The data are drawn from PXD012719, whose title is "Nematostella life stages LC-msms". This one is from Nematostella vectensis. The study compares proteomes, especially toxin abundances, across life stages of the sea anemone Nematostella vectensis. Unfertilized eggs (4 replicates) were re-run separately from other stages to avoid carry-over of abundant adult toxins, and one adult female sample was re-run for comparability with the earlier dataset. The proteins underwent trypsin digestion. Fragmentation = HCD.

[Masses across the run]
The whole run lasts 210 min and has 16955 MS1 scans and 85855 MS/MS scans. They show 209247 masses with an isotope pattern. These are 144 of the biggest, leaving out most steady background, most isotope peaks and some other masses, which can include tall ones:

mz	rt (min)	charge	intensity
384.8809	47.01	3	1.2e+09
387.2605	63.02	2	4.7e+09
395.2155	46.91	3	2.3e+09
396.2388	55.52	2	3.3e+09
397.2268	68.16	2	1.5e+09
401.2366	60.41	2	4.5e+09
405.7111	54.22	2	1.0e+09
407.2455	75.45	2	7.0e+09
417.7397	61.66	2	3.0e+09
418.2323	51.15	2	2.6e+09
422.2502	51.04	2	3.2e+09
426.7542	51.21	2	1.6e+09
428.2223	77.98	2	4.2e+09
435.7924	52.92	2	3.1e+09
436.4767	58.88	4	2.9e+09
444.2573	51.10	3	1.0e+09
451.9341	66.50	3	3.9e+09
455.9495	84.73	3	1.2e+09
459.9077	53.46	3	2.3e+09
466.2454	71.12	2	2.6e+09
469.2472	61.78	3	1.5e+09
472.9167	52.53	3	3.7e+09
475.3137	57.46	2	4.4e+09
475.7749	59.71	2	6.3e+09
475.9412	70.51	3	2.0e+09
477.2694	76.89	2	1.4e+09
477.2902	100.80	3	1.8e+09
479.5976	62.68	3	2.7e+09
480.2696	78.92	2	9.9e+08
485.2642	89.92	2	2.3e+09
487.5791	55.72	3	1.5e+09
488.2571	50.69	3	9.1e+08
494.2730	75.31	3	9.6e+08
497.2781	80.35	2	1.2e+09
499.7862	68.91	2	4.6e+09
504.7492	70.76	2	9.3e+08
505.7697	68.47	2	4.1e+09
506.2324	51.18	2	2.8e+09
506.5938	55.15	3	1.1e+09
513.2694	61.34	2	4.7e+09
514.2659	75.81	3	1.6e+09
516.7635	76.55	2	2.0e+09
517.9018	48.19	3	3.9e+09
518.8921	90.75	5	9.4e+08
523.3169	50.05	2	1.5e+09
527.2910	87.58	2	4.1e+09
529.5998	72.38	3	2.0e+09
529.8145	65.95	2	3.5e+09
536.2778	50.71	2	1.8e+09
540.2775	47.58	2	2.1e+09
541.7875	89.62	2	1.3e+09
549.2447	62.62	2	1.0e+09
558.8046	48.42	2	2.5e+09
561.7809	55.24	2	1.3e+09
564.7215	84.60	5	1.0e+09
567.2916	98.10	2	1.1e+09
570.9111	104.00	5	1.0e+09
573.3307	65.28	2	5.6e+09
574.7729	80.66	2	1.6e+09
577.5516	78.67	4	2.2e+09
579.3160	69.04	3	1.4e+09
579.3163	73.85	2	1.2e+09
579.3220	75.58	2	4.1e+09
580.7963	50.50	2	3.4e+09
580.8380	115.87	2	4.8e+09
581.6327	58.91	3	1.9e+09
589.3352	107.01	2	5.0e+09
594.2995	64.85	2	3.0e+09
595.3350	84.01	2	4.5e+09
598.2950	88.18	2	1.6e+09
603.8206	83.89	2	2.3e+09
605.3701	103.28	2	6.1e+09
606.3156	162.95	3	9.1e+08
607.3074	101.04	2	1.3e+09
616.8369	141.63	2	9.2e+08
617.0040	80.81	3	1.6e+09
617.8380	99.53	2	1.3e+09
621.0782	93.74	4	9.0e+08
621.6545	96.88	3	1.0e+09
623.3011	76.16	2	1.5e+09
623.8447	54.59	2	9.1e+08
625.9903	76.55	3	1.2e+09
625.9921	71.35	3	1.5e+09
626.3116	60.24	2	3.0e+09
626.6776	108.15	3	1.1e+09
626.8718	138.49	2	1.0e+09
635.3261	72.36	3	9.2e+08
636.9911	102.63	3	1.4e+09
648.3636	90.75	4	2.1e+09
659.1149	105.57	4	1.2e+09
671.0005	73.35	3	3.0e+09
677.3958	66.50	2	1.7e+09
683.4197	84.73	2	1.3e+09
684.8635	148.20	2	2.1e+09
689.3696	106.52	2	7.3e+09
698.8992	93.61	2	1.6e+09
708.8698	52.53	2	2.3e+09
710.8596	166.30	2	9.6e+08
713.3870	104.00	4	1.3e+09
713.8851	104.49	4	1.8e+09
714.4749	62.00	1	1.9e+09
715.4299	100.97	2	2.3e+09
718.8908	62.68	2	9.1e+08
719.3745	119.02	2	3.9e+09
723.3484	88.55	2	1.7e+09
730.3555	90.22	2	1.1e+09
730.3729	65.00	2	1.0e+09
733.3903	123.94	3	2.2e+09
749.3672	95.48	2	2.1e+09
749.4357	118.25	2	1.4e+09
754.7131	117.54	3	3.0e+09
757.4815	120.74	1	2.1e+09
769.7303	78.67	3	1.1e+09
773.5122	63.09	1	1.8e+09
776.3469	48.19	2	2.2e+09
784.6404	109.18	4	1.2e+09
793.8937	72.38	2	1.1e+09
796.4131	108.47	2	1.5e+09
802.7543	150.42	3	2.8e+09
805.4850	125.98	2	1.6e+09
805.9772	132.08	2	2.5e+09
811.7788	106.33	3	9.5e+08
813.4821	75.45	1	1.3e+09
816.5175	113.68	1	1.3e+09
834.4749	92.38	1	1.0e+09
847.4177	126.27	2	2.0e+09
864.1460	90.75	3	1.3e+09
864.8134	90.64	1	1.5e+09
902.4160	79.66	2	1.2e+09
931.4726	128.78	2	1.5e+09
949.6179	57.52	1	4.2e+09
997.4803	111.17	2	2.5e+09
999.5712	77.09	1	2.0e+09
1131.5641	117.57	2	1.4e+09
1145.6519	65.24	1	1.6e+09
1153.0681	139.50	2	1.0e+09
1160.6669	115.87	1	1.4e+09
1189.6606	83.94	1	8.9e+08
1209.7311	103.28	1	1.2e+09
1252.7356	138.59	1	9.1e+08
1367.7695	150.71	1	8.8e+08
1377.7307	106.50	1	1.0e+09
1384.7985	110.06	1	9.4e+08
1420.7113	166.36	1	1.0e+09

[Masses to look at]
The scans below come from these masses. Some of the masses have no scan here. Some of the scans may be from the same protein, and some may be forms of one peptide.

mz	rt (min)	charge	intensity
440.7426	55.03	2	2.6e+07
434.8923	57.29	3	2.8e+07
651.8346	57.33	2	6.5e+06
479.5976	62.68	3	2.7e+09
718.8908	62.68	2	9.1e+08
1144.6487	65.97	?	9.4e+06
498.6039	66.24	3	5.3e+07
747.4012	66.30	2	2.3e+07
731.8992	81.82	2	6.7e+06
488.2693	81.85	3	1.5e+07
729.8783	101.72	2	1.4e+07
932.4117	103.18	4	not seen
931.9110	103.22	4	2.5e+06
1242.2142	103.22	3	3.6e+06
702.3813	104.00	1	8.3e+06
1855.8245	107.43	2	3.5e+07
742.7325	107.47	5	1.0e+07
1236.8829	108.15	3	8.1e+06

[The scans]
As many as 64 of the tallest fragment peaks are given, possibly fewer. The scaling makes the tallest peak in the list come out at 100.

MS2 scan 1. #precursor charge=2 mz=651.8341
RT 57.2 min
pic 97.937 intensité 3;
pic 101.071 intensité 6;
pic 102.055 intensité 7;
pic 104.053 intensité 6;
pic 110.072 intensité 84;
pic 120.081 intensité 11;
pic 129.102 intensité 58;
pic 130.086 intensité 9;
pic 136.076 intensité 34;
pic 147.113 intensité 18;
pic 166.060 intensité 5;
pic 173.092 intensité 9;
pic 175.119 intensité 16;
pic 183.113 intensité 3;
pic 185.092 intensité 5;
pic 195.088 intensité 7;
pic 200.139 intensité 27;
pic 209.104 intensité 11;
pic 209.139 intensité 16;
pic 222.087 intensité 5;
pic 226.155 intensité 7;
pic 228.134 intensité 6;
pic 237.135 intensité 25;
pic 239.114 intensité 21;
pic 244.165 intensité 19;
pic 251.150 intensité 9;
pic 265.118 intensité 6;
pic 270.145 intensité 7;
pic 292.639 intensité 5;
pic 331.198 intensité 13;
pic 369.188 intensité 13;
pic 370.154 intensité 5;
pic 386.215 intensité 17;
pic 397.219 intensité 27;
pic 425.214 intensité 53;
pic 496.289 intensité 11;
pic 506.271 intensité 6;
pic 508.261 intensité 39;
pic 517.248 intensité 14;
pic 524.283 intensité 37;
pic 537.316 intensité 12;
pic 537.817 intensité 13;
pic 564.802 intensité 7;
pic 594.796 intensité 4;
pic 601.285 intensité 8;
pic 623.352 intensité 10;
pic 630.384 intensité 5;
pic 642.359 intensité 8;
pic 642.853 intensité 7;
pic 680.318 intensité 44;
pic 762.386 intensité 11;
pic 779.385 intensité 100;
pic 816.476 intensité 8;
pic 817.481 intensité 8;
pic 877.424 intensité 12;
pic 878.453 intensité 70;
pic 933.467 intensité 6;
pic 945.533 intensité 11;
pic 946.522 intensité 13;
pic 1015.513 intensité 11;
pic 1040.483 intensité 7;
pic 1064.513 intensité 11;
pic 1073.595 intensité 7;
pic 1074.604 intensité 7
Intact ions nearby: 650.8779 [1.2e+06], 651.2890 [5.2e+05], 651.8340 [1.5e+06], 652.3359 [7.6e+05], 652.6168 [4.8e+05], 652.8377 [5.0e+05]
Rank 1: SSLHVVYMPNR
Match probability: 0.99
From: Vitellogenin (NEMVEDRAFT_v1g205229, A7S177)
Assigned peaks: 779.385 y6+; 110.072 H immonium; 878.453 y7+; 425.214 b4+; 680.318 y5+; 508.261 y8++; 524.283 b5+; 136.076 Y immonium; 397.219 a4+; 237.135 int HV; 386.215 y3+; 175.119 y1+; 209.139 int HV-CO; 369.188 y3-NH3+; 1015.513 y8+; 496.289 a5+; 623.352 b6+; 251.150 int LH; 270.145 b3-H2O+; 564.802 y9++; 506.271 b5-H2O+; 104.053 M immonium

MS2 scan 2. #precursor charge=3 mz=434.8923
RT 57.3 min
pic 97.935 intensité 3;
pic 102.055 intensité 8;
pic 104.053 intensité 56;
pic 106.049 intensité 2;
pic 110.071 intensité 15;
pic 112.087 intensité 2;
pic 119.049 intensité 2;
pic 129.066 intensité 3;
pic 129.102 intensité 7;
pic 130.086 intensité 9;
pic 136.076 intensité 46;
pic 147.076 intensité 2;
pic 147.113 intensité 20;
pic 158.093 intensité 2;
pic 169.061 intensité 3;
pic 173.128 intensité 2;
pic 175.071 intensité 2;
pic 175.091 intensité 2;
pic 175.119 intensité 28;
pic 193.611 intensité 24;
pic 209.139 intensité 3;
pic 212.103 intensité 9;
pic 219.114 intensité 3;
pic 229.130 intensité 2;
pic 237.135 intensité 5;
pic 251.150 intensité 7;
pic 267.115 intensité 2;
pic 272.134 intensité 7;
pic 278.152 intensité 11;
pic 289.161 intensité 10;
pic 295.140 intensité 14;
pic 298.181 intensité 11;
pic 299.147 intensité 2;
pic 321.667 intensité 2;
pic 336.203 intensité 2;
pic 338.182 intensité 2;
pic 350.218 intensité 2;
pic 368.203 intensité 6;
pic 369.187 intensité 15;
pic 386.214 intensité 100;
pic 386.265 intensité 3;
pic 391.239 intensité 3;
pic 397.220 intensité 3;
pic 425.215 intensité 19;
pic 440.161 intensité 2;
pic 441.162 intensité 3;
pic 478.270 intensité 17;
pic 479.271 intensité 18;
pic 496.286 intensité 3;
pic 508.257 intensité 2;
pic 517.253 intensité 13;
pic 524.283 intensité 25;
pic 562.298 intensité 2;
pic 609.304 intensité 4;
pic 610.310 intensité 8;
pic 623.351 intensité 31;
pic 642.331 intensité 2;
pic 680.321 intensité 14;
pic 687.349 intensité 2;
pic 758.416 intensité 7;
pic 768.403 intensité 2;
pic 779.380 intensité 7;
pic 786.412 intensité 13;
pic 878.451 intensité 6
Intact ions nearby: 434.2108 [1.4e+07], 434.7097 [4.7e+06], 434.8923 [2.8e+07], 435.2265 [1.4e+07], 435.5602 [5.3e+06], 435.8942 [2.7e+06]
Same neutral mass as scan 1, at another charge and at about the same time. Recurring here: that scan's b5+, b6+, y1+, y3+, y5+, y6+, y7+ and y8++.
Rank 1: SSLHVVYMPNR
Match probability: 0.99
From: Vitellogenin (NEMVEDRAFT_v1g205229, A7S177)
Assigned peaks: 386.214 y3+; 104.053 M immonium; 136.076 Y immonium; 623.351 b6+; 175.119 y1+; 524.283 b5+; 193.611 y3++; 425.215 b4+; 110.071 H immonium; 369.187 y3-NH3+; 680.321 y5+; 517.253 y4+; 786.412 b7+; 289.161 y2+; 212.103 int PN; 272.134 y2-NH3+; 251.150 int LH; 758.416 a7+; 779.380 y6+; 368.203 y3-H2O+; 878.451 y7+; 237.135 int HV; 496.286 a5+; 397.220 a4+; 209.139 int HV-CO; 147.076 a2+; 338.182 int SLH; 175.071 b2+; 768.403 b7-H2O+; 158.093 y1-NH3+; 350.218 int LHV; 336.203 int HVV; 508.257 y8++; 112.087 R-NH3 immonium

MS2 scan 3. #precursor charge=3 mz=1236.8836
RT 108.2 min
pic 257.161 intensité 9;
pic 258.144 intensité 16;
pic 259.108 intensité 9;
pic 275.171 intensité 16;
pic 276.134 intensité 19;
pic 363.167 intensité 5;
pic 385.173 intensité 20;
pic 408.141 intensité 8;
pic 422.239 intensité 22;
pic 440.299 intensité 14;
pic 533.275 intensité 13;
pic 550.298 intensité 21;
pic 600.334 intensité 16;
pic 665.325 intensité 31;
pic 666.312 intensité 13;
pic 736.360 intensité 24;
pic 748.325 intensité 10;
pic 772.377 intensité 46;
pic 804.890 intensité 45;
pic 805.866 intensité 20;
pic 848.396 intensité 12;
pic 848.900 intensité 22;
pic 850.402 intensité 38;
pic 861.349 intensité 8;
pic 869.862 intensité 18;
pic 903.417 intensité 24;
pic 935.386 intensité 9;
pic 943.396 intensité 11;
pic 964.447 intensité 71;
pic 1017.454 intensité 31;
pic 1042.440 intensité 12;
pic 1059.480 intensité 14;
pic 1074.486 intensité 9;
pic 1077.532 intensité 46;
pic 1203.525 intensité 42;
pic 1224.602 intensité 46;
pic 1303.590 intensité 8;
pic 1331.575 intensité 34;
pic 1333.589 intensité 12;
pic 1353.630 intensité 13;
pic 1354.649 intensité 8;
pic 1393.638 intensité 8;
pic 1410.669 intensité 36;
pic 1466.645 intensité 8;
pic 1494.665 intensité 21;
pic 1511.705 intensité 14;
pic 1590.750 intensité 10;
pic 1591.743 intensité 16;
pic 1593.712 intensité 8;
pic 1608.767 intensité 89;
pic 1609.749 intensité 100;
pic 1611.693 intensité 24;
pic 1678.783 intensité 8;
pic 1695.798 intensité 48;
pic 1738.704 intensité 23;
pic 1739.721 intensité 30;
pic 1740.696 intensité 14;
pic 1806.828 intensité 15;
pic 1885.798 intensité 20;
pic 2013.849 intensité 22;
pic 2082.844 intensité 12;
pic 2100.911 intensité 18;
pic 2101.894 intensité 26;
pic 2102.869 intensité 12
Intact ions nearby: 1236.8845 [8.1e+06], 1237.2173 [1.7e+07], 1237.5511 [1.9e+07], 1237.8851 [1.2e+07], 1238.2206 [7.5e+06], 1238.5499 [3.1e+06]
Rank 1: LRGLC(cam)GDMNGEQYDEFQSPTGEFLNNADQFQK
Match probability: 0.99
From: Vitellogenin (NEMVEDRAFT_v1g205229, A7S177)
Assigned peaks: 1608.767 y14+; 964.447 y8+; 1695.798 y15+; 772.377 b7+; 1077.532 y9+; 1224.602 y10+; 804.890 y14++; 1203.525 b11+; 850.402 y7+; 1410.669 y12+; 1331.575 b12+; 1017.454 b9+; 665.325 y5+; 1739.721 b15+ isotope; 736.360 y6+; 903.417 b8+; 1738.704 b15+; 848.900 y15++ isotope; 422.239 y3+; 2013.849 b17+; 550.298 y4+; 1494.665 b13+; 385.173 int PTGE; 1885.798 b16+; 276.134 int FQ; 2100.911 b18+; 869.862 b15++; 600.334 b5+; 1591.743 y14-NH3+; 275.171 y2+; 258.144 y2-NH3+; 1806.828 y16-NH3+; 1511.705 y13+; 440.299 b4+; 1353.630 y11+; 533.275 y4-NH3+; 848.396 y15++; 1042.440 b18-NH3++; 2082.844 b18-H2O+; 943.396 b16++; 1590.750 y14-H2O+; 1074.486 b10+; 257.161 y2-H2O+; 1303.590 a12+; 861.349 b15-NH3++; 1393.638 y12-NH3+; 1678.783 y15-NH3+; 408.141 int YDE; 1466.645 a13+; 363.167 int FQS

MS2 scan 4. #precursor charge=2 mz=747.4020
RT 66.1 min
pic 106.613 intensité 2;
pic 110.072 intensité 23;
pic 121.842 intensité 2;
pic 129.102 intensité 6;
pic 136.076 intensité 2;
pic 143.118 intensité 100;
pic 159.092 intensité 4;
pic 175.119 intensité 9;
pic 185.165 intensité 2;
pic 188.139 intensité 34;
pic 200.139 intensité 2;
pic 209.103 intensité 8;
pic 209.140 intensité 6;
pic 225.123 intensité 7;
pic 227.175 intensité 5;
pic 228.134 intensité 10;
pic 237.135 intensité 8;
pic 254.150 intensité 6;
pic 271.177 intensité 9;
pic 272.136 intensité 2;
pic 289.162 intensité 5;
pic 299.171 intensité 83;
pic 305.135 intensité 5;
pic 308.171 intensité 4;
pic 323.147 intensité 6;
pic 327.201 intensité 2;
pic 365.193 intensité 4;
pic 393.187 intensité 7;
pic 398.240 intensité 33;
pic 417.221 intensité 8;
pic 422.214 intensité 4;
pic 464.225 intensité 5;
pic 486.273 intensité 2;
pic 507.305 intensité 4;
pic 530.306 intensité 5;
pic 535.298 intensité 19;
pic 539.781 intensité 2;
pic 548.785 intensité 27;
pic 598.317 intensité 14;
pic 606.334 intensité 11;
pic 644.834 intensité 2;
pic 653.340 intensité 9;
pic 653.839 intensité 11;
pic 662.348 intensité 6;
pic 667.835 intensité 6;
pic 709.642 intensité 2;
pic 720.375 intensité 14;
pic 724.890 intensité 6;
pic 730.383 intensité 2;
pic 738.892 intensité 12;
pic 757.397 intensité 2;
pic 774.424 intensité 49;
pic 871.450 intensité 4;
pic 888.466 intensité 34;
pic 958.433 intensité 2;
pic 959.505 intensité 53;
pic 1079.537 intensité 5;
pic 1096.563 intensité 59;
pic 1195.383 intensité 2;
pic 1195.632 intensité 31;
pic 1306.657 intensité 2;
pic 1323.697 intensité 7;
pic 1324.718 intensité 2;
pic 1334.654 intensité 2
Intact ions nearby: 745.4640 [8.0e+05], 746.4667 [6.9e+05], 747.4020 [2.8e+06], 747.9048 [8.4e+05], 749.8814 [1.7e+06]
Rank 1: (cam)-IQVHANPFLQNR
Match probability: 0.90
From: Vitellogenin (NEMVEDRAFT_v1g205229, A7S177)
Assigned peaks: 143.118 a1+; 299.171 b2+; 1096.563 y9+; 959.505 y8+; 774.424 y6+; 888.466 y7+; 398.240 b3+; 1195.632 y10+; 548.785 y9++; 110.072 H immonium; 535.298 b4+; 598.317 y10++; 720.375 b6+; 738.892 precursor-NH3++; 606.334 b5+; 653.839 y11-NH3++; 228.134 int QV; 175.119 y1+; 271.177 a2+; 237.135 int VH; 417.221 y3+; 209.103 int HA; 1323.697 y11+; 662.348 y11++; 323.147 int HAN; 209.140 int VH-CO; 289.162 y2+; 1079.537 y9-NH3+; 530.306 y4+; 308.171 int VHA; 507.305 a4+; 422.214 int VHAN; 871.450 y7-NH3+; 365.193 int QVH; 272.136 y2-NH3+; 486.273 int PFLQ; 757.397 y6-NH3+; 200.139 int QV-CO; 1306.657 y11-NH3+

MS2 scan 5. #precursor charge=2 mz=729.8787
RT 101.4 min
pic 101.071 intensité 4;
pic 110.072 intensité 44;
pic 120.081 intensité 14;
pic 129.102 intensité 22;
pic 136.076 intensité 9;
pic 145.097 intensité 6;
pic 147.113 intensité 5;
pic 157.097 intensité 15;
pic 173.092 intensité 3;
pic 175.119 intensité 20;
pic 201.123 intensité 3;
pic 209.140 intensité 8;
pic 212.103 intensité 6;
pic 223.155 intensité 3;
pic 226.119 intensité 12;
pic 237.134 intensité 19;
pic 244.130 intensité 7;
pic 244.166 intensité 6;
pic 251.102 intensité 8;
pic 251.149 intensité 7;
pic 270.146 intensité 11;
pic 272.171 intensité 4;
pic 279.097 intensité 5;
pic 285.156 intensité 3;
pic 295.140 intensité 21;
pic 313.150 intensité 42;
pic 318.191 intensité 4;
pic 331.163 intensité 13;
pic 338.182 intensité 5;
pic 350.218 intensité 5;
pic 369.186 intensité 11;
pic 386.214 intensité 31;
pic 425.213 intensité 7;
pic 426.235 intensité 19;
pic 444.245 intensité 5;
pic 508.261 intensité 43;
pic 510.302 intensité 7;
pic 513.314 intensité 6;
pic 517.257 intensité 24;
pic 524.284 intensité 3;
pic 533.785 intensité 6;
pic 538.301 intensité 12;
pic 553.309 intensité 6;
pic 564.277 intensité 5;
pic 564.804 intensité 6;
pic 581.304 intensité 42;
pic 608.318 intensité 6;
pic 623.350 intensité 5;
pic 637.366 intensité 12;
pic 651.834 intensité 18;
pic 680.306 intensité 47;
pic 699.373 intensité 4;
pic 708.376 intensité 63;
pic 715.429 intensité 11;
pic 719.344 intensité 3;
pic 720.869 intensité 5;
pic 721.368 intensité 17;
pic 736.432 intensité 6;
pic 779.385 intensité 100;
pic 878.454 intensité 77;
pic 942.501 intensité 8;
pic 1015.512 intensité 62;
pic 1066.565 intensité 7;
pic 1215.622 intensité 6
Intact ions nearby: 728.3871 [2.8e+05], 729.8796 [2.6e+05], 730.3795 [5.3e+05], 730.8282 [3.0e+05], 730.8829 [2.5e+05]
Against scan 2, this peptide measures about 156.09 Da heavier. Recurring here: scan 2's y1+, y3+, y4+, y6+, y7+ and y8++. Shifted by that mass: scan 2's b2+ to 331.163 (b3+ here), b4+ to 581.304 (b5+ here), b7+ to 942.501 (b8+ here).
Rank 1: (carb)-LSSLHVVYMPNR
Match probability: 0.90
From: Vitellogenin (NEMVEDRAFT_v1g205229, A7S177)
Assigned peaks: 779.385 y6+; 878.454 y7+; 1015.512 y8+; 110.072 H immonium; 508.261 y8++; 313.150 b3-H2O+; 581.304 b5+; 386.214 y3+; 517.257 y4+; 129.102 a1+; 175.119 y1+; 237.134 int HV; 426.235 b4-H2O+; 651.834 y11++; 721.368 precursor-NH3++; 157.097 b1+; 331.163 b3+; 226.119 b2-H2O+; 369.186 y3-NH3+; 136.076 Y immonium; 209.140 int HV-CO; 942.501 b8+; 425.213 int SSLH; 244.130 b2+; 251.149 int LH; 553.309 a5+; 608.318 y10++; 1215.622 y10+; 564.804 y9++; 212.103 int PN; 444.245 b4+; 720.869 precursor-H2O++; 350.218 int LHV; 338.182 int SLH; 223.155 int LH-CO; 201.123 int SL

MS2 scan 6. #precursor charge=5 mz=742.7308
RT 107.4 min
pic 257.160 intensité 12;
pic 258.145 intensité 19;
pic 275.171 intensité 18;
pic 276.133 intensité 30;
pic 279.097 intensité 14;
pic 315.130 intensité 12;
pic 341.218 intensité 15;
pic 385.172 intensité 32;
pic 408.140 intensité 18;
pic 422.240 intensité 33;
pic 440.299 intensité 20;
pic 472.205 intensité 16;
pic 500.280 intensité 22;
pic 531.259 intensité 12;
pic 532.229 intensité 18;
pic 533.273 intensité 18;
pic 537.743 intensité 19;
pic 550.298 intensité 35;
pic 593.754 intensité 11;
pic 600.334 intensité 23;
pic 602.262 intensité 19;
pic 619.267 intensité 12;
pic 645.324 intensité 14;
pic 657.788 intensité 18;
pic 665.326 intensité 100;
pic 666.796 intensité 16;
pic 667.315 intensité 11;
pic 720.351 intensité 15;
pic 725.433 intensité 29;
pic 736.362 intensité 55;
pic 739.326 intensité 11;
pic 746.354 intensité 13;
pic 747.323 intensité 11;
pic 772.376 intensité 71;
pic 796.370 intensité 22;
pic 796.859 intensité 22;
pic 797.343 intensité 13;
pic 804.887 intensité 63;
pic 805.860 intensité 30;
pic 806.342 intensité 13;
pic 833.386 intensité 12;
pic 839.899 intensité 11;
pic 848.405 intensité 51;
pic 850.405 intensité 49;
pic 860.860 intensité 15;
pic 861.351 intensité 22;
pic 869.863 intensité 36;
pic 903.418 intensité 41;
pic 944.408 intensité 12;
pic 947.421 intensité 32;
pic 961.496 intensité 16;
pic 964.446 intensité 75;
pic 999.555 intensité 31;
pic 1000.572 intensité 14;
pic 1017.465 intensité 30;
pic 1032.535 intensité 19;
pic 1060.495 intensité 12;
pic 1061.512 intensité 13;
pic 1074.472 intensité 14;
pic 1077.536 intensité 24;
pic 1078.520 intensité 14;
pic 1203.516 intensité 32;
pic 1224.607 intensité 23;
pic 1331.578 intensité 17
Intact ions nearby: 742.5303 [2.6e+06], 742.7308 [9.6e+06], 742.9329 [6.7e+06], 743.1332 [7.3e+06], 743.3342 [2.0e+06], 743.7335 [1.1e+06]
Rank 1: LRGLC(cam)GDMNGEQYDEFQSPTGEFLNNADQFQK via the M+1 peak
Match probability: 0.90
Alternatives: LRGLC(cam)GDMNGEQYDEFQ(deam)SPTGEFLNNADQFQK (0.05)
Deamidation and a 13C precursor both add about 1 Da.
From: Vitellogenin (NEMVEDRAFT_v1g205229, A7S177)
Assigned peaks under the best match: 665.326 y5+; 964.446 y8+; 772.376 b7+; 804.887 y14++; 736.362 y6+; 848.405 y15++; 850.405 y7+; 903.418 b8+; 869.863 b15++; 550.298 y4+; 422.240 y3+; 1203.516 b11+; 385.172 int PTGE; 947.421 y8-NH3+; 276.133 int FQ; 1017.465 b9+; 1077.536 y9+; 1224.607 y10+; 600.334 b5+; 861.351 b15-NH3++; 796.370 y14-NH3++; 440.299 b4+; 537.743 b10++; 602.262 b11++; 258.145 y2-NH3+; 408.140 int YDE; 657.788 b12-NH3++; 533.273 y4-NH3+; 275.171 y2+; 1331.578 b12+; 860.860 b15-H2O++; 645.324 int PTGEFL; 1074.472 b10+; 279.097 int YD; 315.130 int GEQ; 833.386 y7-NH3+; 1060.495 y9-NH3+; 257.160 y2-H2O+; 839.899 y15-NH3++; 593.754 b11-NH3++

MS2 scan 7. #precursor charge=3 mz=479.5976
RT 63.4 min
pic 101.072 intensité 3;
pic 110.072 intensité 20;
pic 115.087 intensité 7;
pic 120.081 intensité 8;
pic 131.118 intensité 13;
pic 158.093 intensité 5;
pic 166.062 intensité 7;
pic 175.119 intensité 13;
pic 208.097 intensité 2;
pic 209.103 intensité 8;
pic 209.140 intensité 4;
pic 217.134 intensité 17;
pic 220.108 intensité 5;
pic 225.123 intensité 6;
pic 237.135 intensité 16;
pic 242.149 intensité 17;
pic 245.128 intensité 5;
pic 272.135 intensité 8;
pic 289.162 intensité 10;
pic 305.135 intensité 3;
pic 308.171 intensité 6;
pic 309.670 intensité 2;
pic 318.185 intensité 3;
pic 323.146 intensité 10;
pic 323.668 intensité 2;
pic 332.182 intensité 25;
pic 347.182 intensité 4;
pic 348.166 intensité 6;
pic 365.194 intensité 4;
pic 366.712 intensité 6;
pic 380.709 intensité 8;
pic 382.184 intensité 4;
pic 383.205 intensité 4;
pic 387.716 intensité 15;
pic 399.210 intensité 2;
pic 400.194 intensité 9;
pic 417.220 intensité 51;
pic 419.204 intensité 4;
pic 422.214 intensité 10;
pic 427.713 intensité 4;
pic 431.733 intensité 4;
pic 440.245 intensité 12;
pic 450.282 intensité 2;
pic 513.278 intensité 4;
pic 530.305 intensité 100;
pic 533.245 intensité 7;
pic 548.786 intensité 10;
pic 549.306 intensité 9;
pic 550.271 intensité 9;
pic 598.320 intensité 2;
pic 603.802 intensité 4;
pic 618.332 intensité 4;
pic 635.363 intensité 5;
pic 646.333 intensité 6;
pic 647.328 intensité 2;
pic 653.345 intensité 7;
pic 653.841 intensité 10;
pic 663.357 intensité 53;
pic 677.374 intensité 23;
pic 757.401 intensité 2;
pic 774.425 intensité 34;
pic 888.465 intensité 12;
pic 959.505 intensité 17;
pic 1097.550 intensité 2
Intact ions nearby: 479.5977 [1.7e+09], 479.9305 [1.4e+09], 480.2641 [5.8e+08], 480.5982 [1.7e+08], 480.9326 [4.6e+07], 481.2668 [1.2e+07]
Relative to scan 4, this peptide measures about 57.02 Da lighter. The peaks in common include scan 4's y2+, y3+, y4+, y6+, y7+, y8+, y9++ and y10++. Shifted by that mass: scan 4's b2+ to 242.149, b6+ to 663.357.
Rank 1: IQVHANPFLQNR
Match probability: 0.99
From: Vitellogenin (NEMVEDRAFT_v1g205229, A7S177)
Assigned peaks: 530.305 y4+; 663.357 b6+; 417.220 y3+; 774.425 y6+; 332.182 b6++; 677.374 y5+; 110.072 H immonium; 242.149 b2+; 217.134 int PF-CO; 959.505 y8+; 237.135 int VH; 387.716 y6++; 175.119 y1+; 888.465 y7+; 422.214 int VHAN; 323.146 int HAN; 289.162 y2+; 548.786 y9++; 653.841 y11-NH3++; 400.194 y3-NH3+; 380.709 b7++; 209.103 int HA; 272.135 y2-NH3+; 120.081 F immonium; 225.123 b2-NH3+; 646.333 b6-NH3+; 308.171 int VHA; 245.128 int PF; 635.363 a6+; 158.093 y1-NH3+; 513.278 y4-NH3+; 209.140 int VH-CO; 365.194 int QVH; 101.072 Q immonium; 323.668 b6-NH3++; 399.210 y3-H2O+; 598.320 y10++; 757.401 y6-NH3+

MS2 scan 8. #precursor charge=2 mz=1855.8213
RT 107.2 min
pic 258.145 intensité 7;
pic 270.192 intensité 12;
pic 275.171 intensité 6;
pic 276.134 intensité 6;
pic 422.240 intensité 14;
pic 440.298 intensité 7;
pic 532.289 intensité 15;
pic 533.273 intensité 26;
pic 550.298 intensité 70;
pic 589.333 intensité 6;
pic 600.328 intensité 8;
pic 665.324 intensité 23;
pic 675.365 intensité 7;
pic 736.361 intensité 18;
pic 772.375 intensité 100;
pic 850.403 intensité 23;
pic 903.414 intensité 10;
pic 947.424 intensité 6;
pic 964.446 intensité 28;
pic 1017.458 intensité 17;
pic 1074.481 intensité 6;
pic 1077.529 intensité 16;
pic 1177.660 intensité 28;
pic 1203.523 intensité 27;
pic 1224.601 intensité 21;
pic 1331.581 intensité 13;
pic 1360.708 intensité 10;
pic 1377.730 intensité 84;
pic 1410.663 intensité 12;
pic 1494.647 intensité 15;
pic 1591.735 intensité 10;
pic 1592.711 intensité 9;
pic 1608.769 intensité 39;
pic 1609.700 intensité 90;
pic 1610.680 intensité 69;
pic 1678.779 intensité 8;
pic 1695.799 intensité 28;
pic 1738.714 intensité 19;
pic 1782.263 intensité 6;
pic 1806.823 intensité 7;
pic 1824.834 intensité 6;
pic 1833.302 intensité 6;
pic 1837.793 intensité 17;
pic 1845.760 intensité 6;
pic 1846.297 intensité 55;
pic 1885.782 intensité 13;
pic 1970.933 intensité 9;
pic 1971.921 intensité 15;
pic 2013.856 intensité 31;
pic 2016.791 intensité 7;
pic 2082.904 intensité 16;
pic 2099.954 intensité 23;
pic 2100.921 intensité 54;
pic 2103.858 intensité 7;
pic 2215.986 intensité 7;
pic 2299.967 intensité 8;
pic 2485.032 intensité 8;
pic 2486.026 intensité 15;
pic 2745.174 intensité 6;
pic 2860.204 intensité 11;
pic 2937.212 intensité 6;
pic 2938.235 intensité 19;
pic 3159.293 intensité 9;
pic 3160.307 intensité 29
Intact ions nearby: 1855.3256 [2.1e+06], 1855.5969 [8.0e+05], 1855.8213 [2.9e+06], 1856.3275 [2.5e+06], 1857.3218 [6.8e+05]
Rank 1: LRGLC(cam)GDMNGEQYDEFQ(deam)SPTGEFLNNADQFQK via the M+1 peak
Match probability: 0.55
Alternatives: LRGLC(cam)GDMNGEQYDEFQSPTGEFLNNADQFQK via the M+2 peak (0.35)
Deamidation and a 13C precursor both add about 1 Da.
From: Vitellogenin (NEMVEDRAFT_v1g205229, A7S177)
Assigned peaks under the best match: 772.375 b7+; 550.298 y4+; 1846.297 precursor-H2O++; 1608.769 y14+; 3160.307 b28+; 1695.799 y15+; 964.446 y8+; 1203.523 b11+; 533.273 y4-NH3+; 850.403 y7+; 665.324 y5+; 1224.601 y10+; 1738.714 b15+; 2938.235 y25+; 736.361 y6+; 1017.458 b9+; 1077.529 y9+; 2486.026 b22+; 532.289 y4-H2O+; 1971.921 y17+; 1494.647 b13+; 422.240 y3+; 1331.581 b12+; 1885.782 b16+; 270.192 b2+; 1410.663 y12+; 2860.204 b25+; 903.414 b8+; 1591.735 y14-NH3+; 2299.967 b20+; 600.328 b5+; 1678.779 y15-NH3+; 258.145 y2-NH3+; 2215.986 y19+; 1806.823 y16-H2O+; 440.298 b4+; 275.171 y2+; 1824.834 y16+; 276.134 int QF; 947.424 y8-NH3+; 1074.481 b10+; 1782.263 b31++

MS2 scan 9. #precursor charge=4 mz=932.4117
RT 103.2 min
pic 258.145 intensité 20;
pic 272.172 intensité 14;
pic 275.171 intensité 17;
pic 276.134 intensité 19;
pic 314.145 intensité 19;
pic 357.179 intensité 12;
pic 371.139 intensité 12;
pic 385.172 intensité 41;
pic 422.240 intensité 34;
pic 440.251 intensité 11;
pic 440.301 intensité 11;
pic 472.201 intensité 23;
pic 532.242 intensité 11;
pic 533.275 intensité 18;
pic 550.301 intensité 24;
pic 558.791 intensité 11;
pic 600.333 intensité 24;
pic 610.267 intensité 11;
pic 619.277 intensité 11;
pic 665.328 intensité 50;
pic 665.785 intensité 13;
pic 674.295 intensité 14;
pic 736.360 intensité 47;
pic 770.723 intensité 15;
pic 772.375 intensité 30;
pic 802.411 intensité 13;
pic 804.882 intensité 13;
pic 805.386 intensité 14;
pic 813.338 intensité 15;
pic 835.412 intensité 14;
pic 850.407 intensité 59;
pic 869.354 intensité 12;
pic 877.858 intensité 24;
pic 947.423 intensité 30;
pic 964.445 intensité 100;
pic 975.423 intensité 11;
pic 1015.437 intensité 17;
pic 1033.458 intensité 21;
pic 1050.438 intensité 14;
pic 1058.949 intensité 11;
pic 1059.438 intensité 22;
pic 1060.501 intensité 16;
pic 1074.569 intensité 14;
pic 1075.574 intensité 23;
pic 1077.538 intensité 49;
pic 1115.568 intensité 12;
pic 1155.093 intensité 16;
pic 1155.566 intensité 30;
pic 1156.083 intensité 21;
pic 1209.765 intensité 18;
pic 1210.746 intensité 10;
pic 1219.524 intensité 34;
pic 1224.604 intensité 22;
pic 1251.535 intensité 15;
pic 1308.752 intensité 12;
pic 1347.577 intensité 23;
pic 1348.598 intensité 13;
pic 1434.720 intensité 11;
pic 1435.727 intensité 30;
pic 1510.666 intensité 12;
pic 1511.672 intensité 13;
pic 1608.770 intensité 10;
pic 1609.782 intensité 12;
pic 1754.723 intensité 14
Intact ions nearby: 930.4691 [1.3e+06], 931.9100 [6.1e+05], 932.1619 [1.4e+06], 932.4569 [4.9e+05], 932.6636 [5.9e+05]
Rank 1: LRGLC(cam)GDM(ox)NGEQYDEFQSPTGEFLNNADQFQK via the M+2 peak
Match probability: 0.95
From: Vitellogenin (NEMVEDRAFT_v1g205229, A7S177)
Assigned peaks: 964.445 y8+; 850.407 y7+; 665.328 y5+; 1077.538 y9+; 736.360 y6+; 385.172 int PTGE; 422.240 y3+; 1219.524 b11+; 947.423 y8-NH3+; 772.375 b7+; 550.301 y4+; 877.858 b15++; 600.333 b5+; 1347.577 b12+; 1224.604 y10+; 1033.458 b9+; 258.145 y2-NH3+; 276.134 int FQ; 533.275 y4-NH3+; 275.171 y2+; 1015.437 b17++; 1060.501 y9-NH3+; 813.338 b14++; 1050.438 b18-NH3++; 1754.723 b15+; 805.386 y14++ isotope; 674.295 b12++; 804.882 y14++; 665.785 b12-NH3++; 1511.672 b13+ isotope; 1609.782 y14+ isotope; 1510.666 b13+; 869.354 b15-NH3++; 440.301 b4+; 1058.949 b18++; 610.267 b11++; 532.242 int PTGEF; 1608.770 y14+

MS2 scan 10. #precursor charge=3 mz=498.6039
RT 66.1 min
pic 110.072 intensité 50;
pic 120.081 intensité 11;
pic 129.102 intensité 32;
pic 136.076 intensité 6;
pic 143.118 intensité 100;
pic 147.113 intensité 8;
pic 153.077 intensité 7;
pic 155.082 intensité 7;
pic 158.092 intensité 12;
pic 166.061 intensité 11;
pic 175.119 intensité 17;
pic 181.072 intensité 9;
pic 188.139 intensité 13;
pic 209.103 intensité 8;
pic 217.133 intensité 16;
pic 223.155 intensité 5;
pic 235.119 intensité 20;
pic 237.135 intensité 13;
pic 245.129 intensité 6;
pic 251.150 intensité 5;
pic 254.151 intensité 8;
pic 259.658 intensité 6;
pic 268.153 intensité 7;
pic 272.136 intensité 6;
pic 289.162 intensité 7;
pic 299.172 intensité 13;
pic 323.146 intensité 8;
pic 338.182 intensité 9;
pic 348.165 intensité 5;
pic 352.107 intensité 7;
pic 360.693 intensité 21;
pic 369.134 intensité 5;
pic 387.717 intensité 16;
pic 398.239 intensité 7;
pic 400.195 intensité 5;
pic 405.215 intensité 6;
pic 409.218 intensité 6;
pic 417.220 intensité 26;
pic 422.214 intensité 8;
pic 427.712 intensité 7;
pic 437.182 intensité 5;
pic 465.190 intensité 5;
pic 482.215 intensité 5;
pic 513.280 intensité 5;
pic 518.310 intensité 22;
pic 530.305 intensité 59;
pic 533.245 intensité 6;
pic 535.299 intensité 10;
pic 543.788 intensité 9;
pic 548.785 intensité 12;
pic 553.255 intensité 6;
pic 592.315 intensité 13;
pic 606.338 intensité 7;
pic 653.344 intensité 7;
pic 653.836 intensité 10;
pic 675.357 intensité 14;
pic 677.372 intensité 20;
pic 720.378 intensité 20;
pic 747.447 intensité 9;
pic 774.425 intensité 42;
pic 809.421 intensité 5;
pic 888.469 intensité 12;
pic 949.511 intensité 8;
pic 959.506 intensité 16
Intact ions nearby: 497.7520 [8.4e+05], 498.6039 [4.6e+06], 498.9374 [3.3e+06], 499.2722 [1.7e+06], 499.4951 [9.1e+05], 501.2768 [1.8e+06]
Same neutral mass as scan 4, in a different charge state and at about the same time. Recurring here: that scan's y1+, y2+, y3+, y4+, y6+, y7+, y8+ and y9++.
Rank 1: (cam)-IQVHANPFLQNR
Match probability: 0.70
From: Vitellogenin (NEMVEDRAFT_v1g205229, A7S177), if the peptide is right
Assigned peaks: 143.118 a1+; 530.305 y4+; 110.072 H immonium; 774.425 y6+; 417.220 y3+; 360.693 b6++; 677.372 y5+; 720.378 b6+; 175.119 y1+; 959.506 y8+; 387.717 y6++; 217.133 int PF-CO; 237.135 int VH; 299.172 b2+; 548.785 y9++; 158.092 y1-NH3+; 888.469 y7+; 120.081 F immonium; 653.836 y11-NH3++; 535.299 b4+; 323.146 int HAN; 422.214 int VHAN; 209.103 int HA; 606.338 b5+; 398.239 b3+; 268.153 b4++; 289.162 y2+; 245.129 int PF; 409.218 b7++; 272.136 y2-NH3+; 513.280 y4-NH3+; 400.195 y3-NH3+

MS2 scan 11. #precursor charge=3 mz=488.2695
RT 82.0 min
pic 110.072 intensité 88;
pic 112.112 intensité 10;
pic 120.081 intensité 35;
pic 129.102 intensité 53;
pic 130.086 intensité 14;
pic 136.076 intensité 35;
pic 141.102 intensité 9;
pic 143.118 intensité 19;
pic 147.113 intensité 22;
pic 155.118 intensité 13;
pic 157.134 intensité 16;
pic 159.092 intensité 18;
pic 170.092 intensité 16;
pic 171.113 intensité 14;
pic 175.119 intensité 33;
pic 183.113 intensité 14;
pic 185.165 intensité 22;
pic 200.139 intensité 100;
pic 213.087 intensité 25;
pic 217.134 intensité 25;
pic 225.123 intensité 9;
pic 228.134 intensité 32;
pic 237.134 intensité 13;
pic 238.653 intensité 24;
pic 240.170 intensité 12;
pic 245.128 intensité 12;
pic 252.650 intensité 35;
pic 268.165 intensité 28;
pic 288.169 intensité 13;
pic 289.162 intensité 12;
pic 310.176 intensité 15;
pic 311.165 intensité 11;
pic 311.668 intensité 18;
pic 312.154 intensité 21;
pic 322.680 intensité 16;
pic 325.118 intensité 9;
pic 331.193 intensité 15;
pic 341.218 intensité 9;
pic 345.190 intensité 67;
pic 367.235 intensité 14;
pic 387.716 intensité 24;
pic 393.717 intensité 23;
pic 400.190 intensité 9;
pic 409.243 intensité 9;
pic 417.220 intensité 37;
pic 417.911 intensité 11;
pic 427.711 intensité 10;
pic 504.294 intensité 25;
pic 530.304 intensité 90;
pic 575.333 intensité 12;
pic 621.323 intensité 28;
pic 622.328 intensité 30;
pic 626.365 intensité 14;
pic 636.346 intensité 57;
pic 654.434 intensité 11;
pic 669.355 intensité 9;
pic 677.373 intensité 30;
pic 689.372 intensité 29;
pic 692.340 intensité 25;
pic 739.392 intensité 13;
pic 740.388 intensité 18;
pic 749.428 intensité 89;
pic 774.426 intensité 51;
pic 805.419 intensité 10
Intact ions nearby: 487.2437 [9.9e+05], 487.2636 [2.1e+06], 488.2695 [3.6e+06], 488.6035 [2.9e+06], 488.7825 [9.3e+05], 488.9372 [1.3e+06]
Against scan 7, the neutral mass is about 26.02 Da heavier. Recurring here: scan 7's y1+, y2+, y3+, y4+, y5+, y6+ and y6++. Moved by the same mass, divided by the ion's charge: scan 7's b2+ to 268.165, b6+ to 689.372, b6++ to 345.190, b7++ to 393.717.
Rank 1: (+26)-IQVHANPFLQNR
Match probability: 0.85
From: Vitellogenin (NEMVEDRAFT_v1g205229, A7S177)
Assigned peaks: 200.139 int QV-CO; 530.304 y4+; 110.072 H immonium; 345.190 b6++; 774.426 y6+; 417.220 y3+; 252.650 b4++; 120.081 F immonium; 175.119 y1+; 228.134 int QV; 677.373 y5+; 689.372 b6+; 268.165 b2+; 504.294 b4+; 217.134 int PF-CO; 387.716 y6++; 393.717 b7++; 367.235 b3+; 288.169 b5++; 237.134 int VH; 245.128 int PF; 240.170 a2+; 289.162 y2+; 575.333 b5+; 112.112 a1+; 400.190 y3-NH3+

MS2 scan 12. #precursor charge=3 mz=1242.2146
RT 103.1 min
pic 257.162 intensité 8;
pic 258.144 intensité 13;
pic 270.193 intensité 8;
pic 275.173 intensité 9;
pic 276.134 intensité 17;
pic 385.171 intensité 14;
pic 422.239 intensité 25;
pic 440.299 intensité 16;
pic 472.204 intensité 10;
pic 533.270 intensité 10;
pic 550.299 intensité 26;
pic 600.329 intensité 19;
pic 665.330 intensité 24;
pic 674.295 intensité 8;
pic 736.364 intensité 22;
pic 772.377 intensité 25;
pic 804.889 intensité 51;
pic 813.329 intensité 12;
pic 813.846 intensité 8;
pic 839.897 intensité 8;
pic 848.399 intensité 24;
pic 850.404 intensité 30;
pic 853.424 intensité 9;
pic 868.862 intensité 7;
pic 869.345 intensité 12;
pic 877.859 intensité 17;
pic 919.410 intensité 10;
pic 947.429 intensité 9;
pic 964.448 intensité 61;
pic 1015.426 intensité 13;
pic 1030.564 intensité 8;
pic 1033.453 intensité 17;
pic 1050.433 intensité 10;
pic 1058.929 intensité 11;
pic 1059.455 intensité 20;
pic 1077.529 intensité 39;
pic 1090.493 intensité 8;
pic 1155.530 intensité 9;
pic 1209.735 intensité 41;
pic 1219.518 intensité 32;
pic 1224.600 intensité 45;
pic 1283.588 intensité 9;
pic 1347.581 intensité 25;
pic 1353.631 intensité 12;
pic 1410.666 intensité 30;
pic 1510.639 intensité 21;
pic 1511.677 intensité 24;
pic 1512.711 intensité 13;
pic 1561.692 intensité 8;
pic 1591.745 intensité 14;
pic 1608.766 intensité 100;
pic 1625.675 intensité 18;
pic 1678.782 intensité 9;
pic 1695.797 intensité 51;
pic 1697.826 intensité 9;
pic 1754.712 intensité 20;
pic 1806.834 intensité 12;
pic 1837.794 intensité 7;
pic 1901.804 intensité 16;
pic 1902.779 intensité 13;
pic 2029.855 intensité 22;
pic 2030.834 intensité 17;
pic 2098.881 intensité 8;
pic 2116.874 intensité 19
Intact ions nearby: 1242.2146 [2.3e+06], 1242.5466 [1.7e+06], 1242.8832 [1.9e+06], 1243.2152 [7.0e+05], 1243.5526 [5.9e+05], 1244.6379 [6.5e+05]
Against scan 3, this peptide measures about 15.99 Da heavier. The peaks in common include scan 3's y9+, y10+, y11+, y12+, y14+, y14++, y15+ and y15++. Shifted by that mass: that scan's b8+ to 919.410, b9+ to 1033.453, b10+ to 1090.493, b11+ to 1219.518, b12+ to 1347.581.
Rank 1: LRGLC(cam)GDM(ox)NGEQYDEFQSPTGEFLNNADQFQK
Match probability: 0.99
From: Vitellogenin (NEMVEDRAFT_v1g205229, A7S177)
Assigned peaks: 1608.766 y14+; 964.448 y8+; 804.889 y14++; 1695.797 y15+; 1224.600 y10+; 1077.529 y9+; 1219.518 b11+; 1410.666 y12+; 850.404 y7+; 550.299 y4+; 1347.581 b12+; 422.239 y3+; 772.377 b7+; 665.330 y5+; 848.399 y15++; 2029.855 b17+; 736.364 y6+; 1510.639 b13+; 1754.712 b15+; 2116.874 b18+; 600.329 b5+; 1625.675 b14+; 877.859 b15++; 276.134 int FQ; 1033.453 b9+; 1901.804 b16+; 440.299 b4+; 1591.745 y14-NH3+; 385.171 int PTGE; 258.144 y2-NH3+; 1015.426 b17++; 869.345 b15-NH3++; 813.329 b14++; 1353.631 y11+; 1806.834 y16-NH3+; 1058.929 b18++; 919.410 b8+; 1050.433 b18-NH3++; 533.270 y4-NH3+; 947.429 y8-NH3+; 1678.782 y15-NH3+; 1283.588 b12-CH4SO+; 275.173 y2+; 1155.530 b11-CH4SO+; 674.295 b12++; 270.193 b2+; 1090.493 b10+; 2098.881 b18-H2O+; 257.162 y2-H2O+; 839.897 y15-NH3++; 868.862 b15-H2O++

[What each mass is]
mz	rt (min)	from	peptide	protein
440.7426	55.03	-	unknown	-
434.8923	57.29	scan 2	SSLHVVYMPNR	Vitellogenin (A7S177)
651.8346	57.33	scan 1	SSLHVVYMPNR	Vitellogenin (A7S177)
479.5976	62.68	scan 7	IQVHANPFLQNR	Vitellogenin (A7S177)
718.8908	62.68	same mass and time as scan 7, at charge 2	IQVHANPFLQNR	Vitellogenin (A7S177)
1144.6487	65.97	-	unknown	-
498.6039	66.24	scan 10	(cam)-IQVHANPFLQNR (uncertain)	Vitellogenin (A7S177), if the peptide is right
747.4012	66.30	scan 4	(cam)-IQVHANPFLQNR	Vitellogenin (A7S177)
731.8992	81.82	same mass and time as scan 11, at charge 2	(+26)-IQVHANPFLQNR	Vitellogenin (A7S177)
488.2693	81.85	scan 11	(+26)-IQVHANPFLQNR	Vitellogenin (A7S177)
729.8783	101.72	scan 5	(carb)-LSSLHVVYMPNR	Vitellogenin (A7S177)
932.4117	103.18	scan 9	LRGLC(cam)GDM(ox)NGEQYDEFQSPTGEFLNNADQFQK via the M+2 peak	Vitellogenin (A7S177)
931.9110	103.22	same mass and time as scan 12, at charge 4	LRGLC(cam)GDM(ox)NGEQYDEFQSPTGEFLNNADQFQK	Vitellogenin (A7S177)
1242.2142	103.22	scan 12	LRGLC(cam)GDM(ox)NGEQYDEFQSPTGEFLNNADQFQK	Vitellogenin (A7S177)
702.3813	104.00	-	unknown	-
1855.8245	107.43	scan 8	LRGLC(cam)GDMNGEQYDEFQ(deam)SPTGEFLNNADQFQK via the M+1 peak (uncertain)	Vitellogenin (A7S177)
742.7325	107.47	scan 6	LRGLC(cam)GDMNGEQYDEFQSPTGEFLNNADQFQK via the M+1 peak	Vitellogenin (A7S177)
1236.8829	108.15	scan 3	LRGLC(cam)GDMNGEQYDEFQSPTGEFLNNADQFQK	Vitellogenin (A7S177)

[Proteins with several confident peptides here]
- Scans 1, 2, 3, 4, 5, 6, 7, 8, 9, 11 and 12: 4 peptides of Vitellogenin (NEMVEDRAFT_v1g205229, A7S177). These scans cover residues 1427-1482 of its 1488 residues. Scan 10 may belong here too.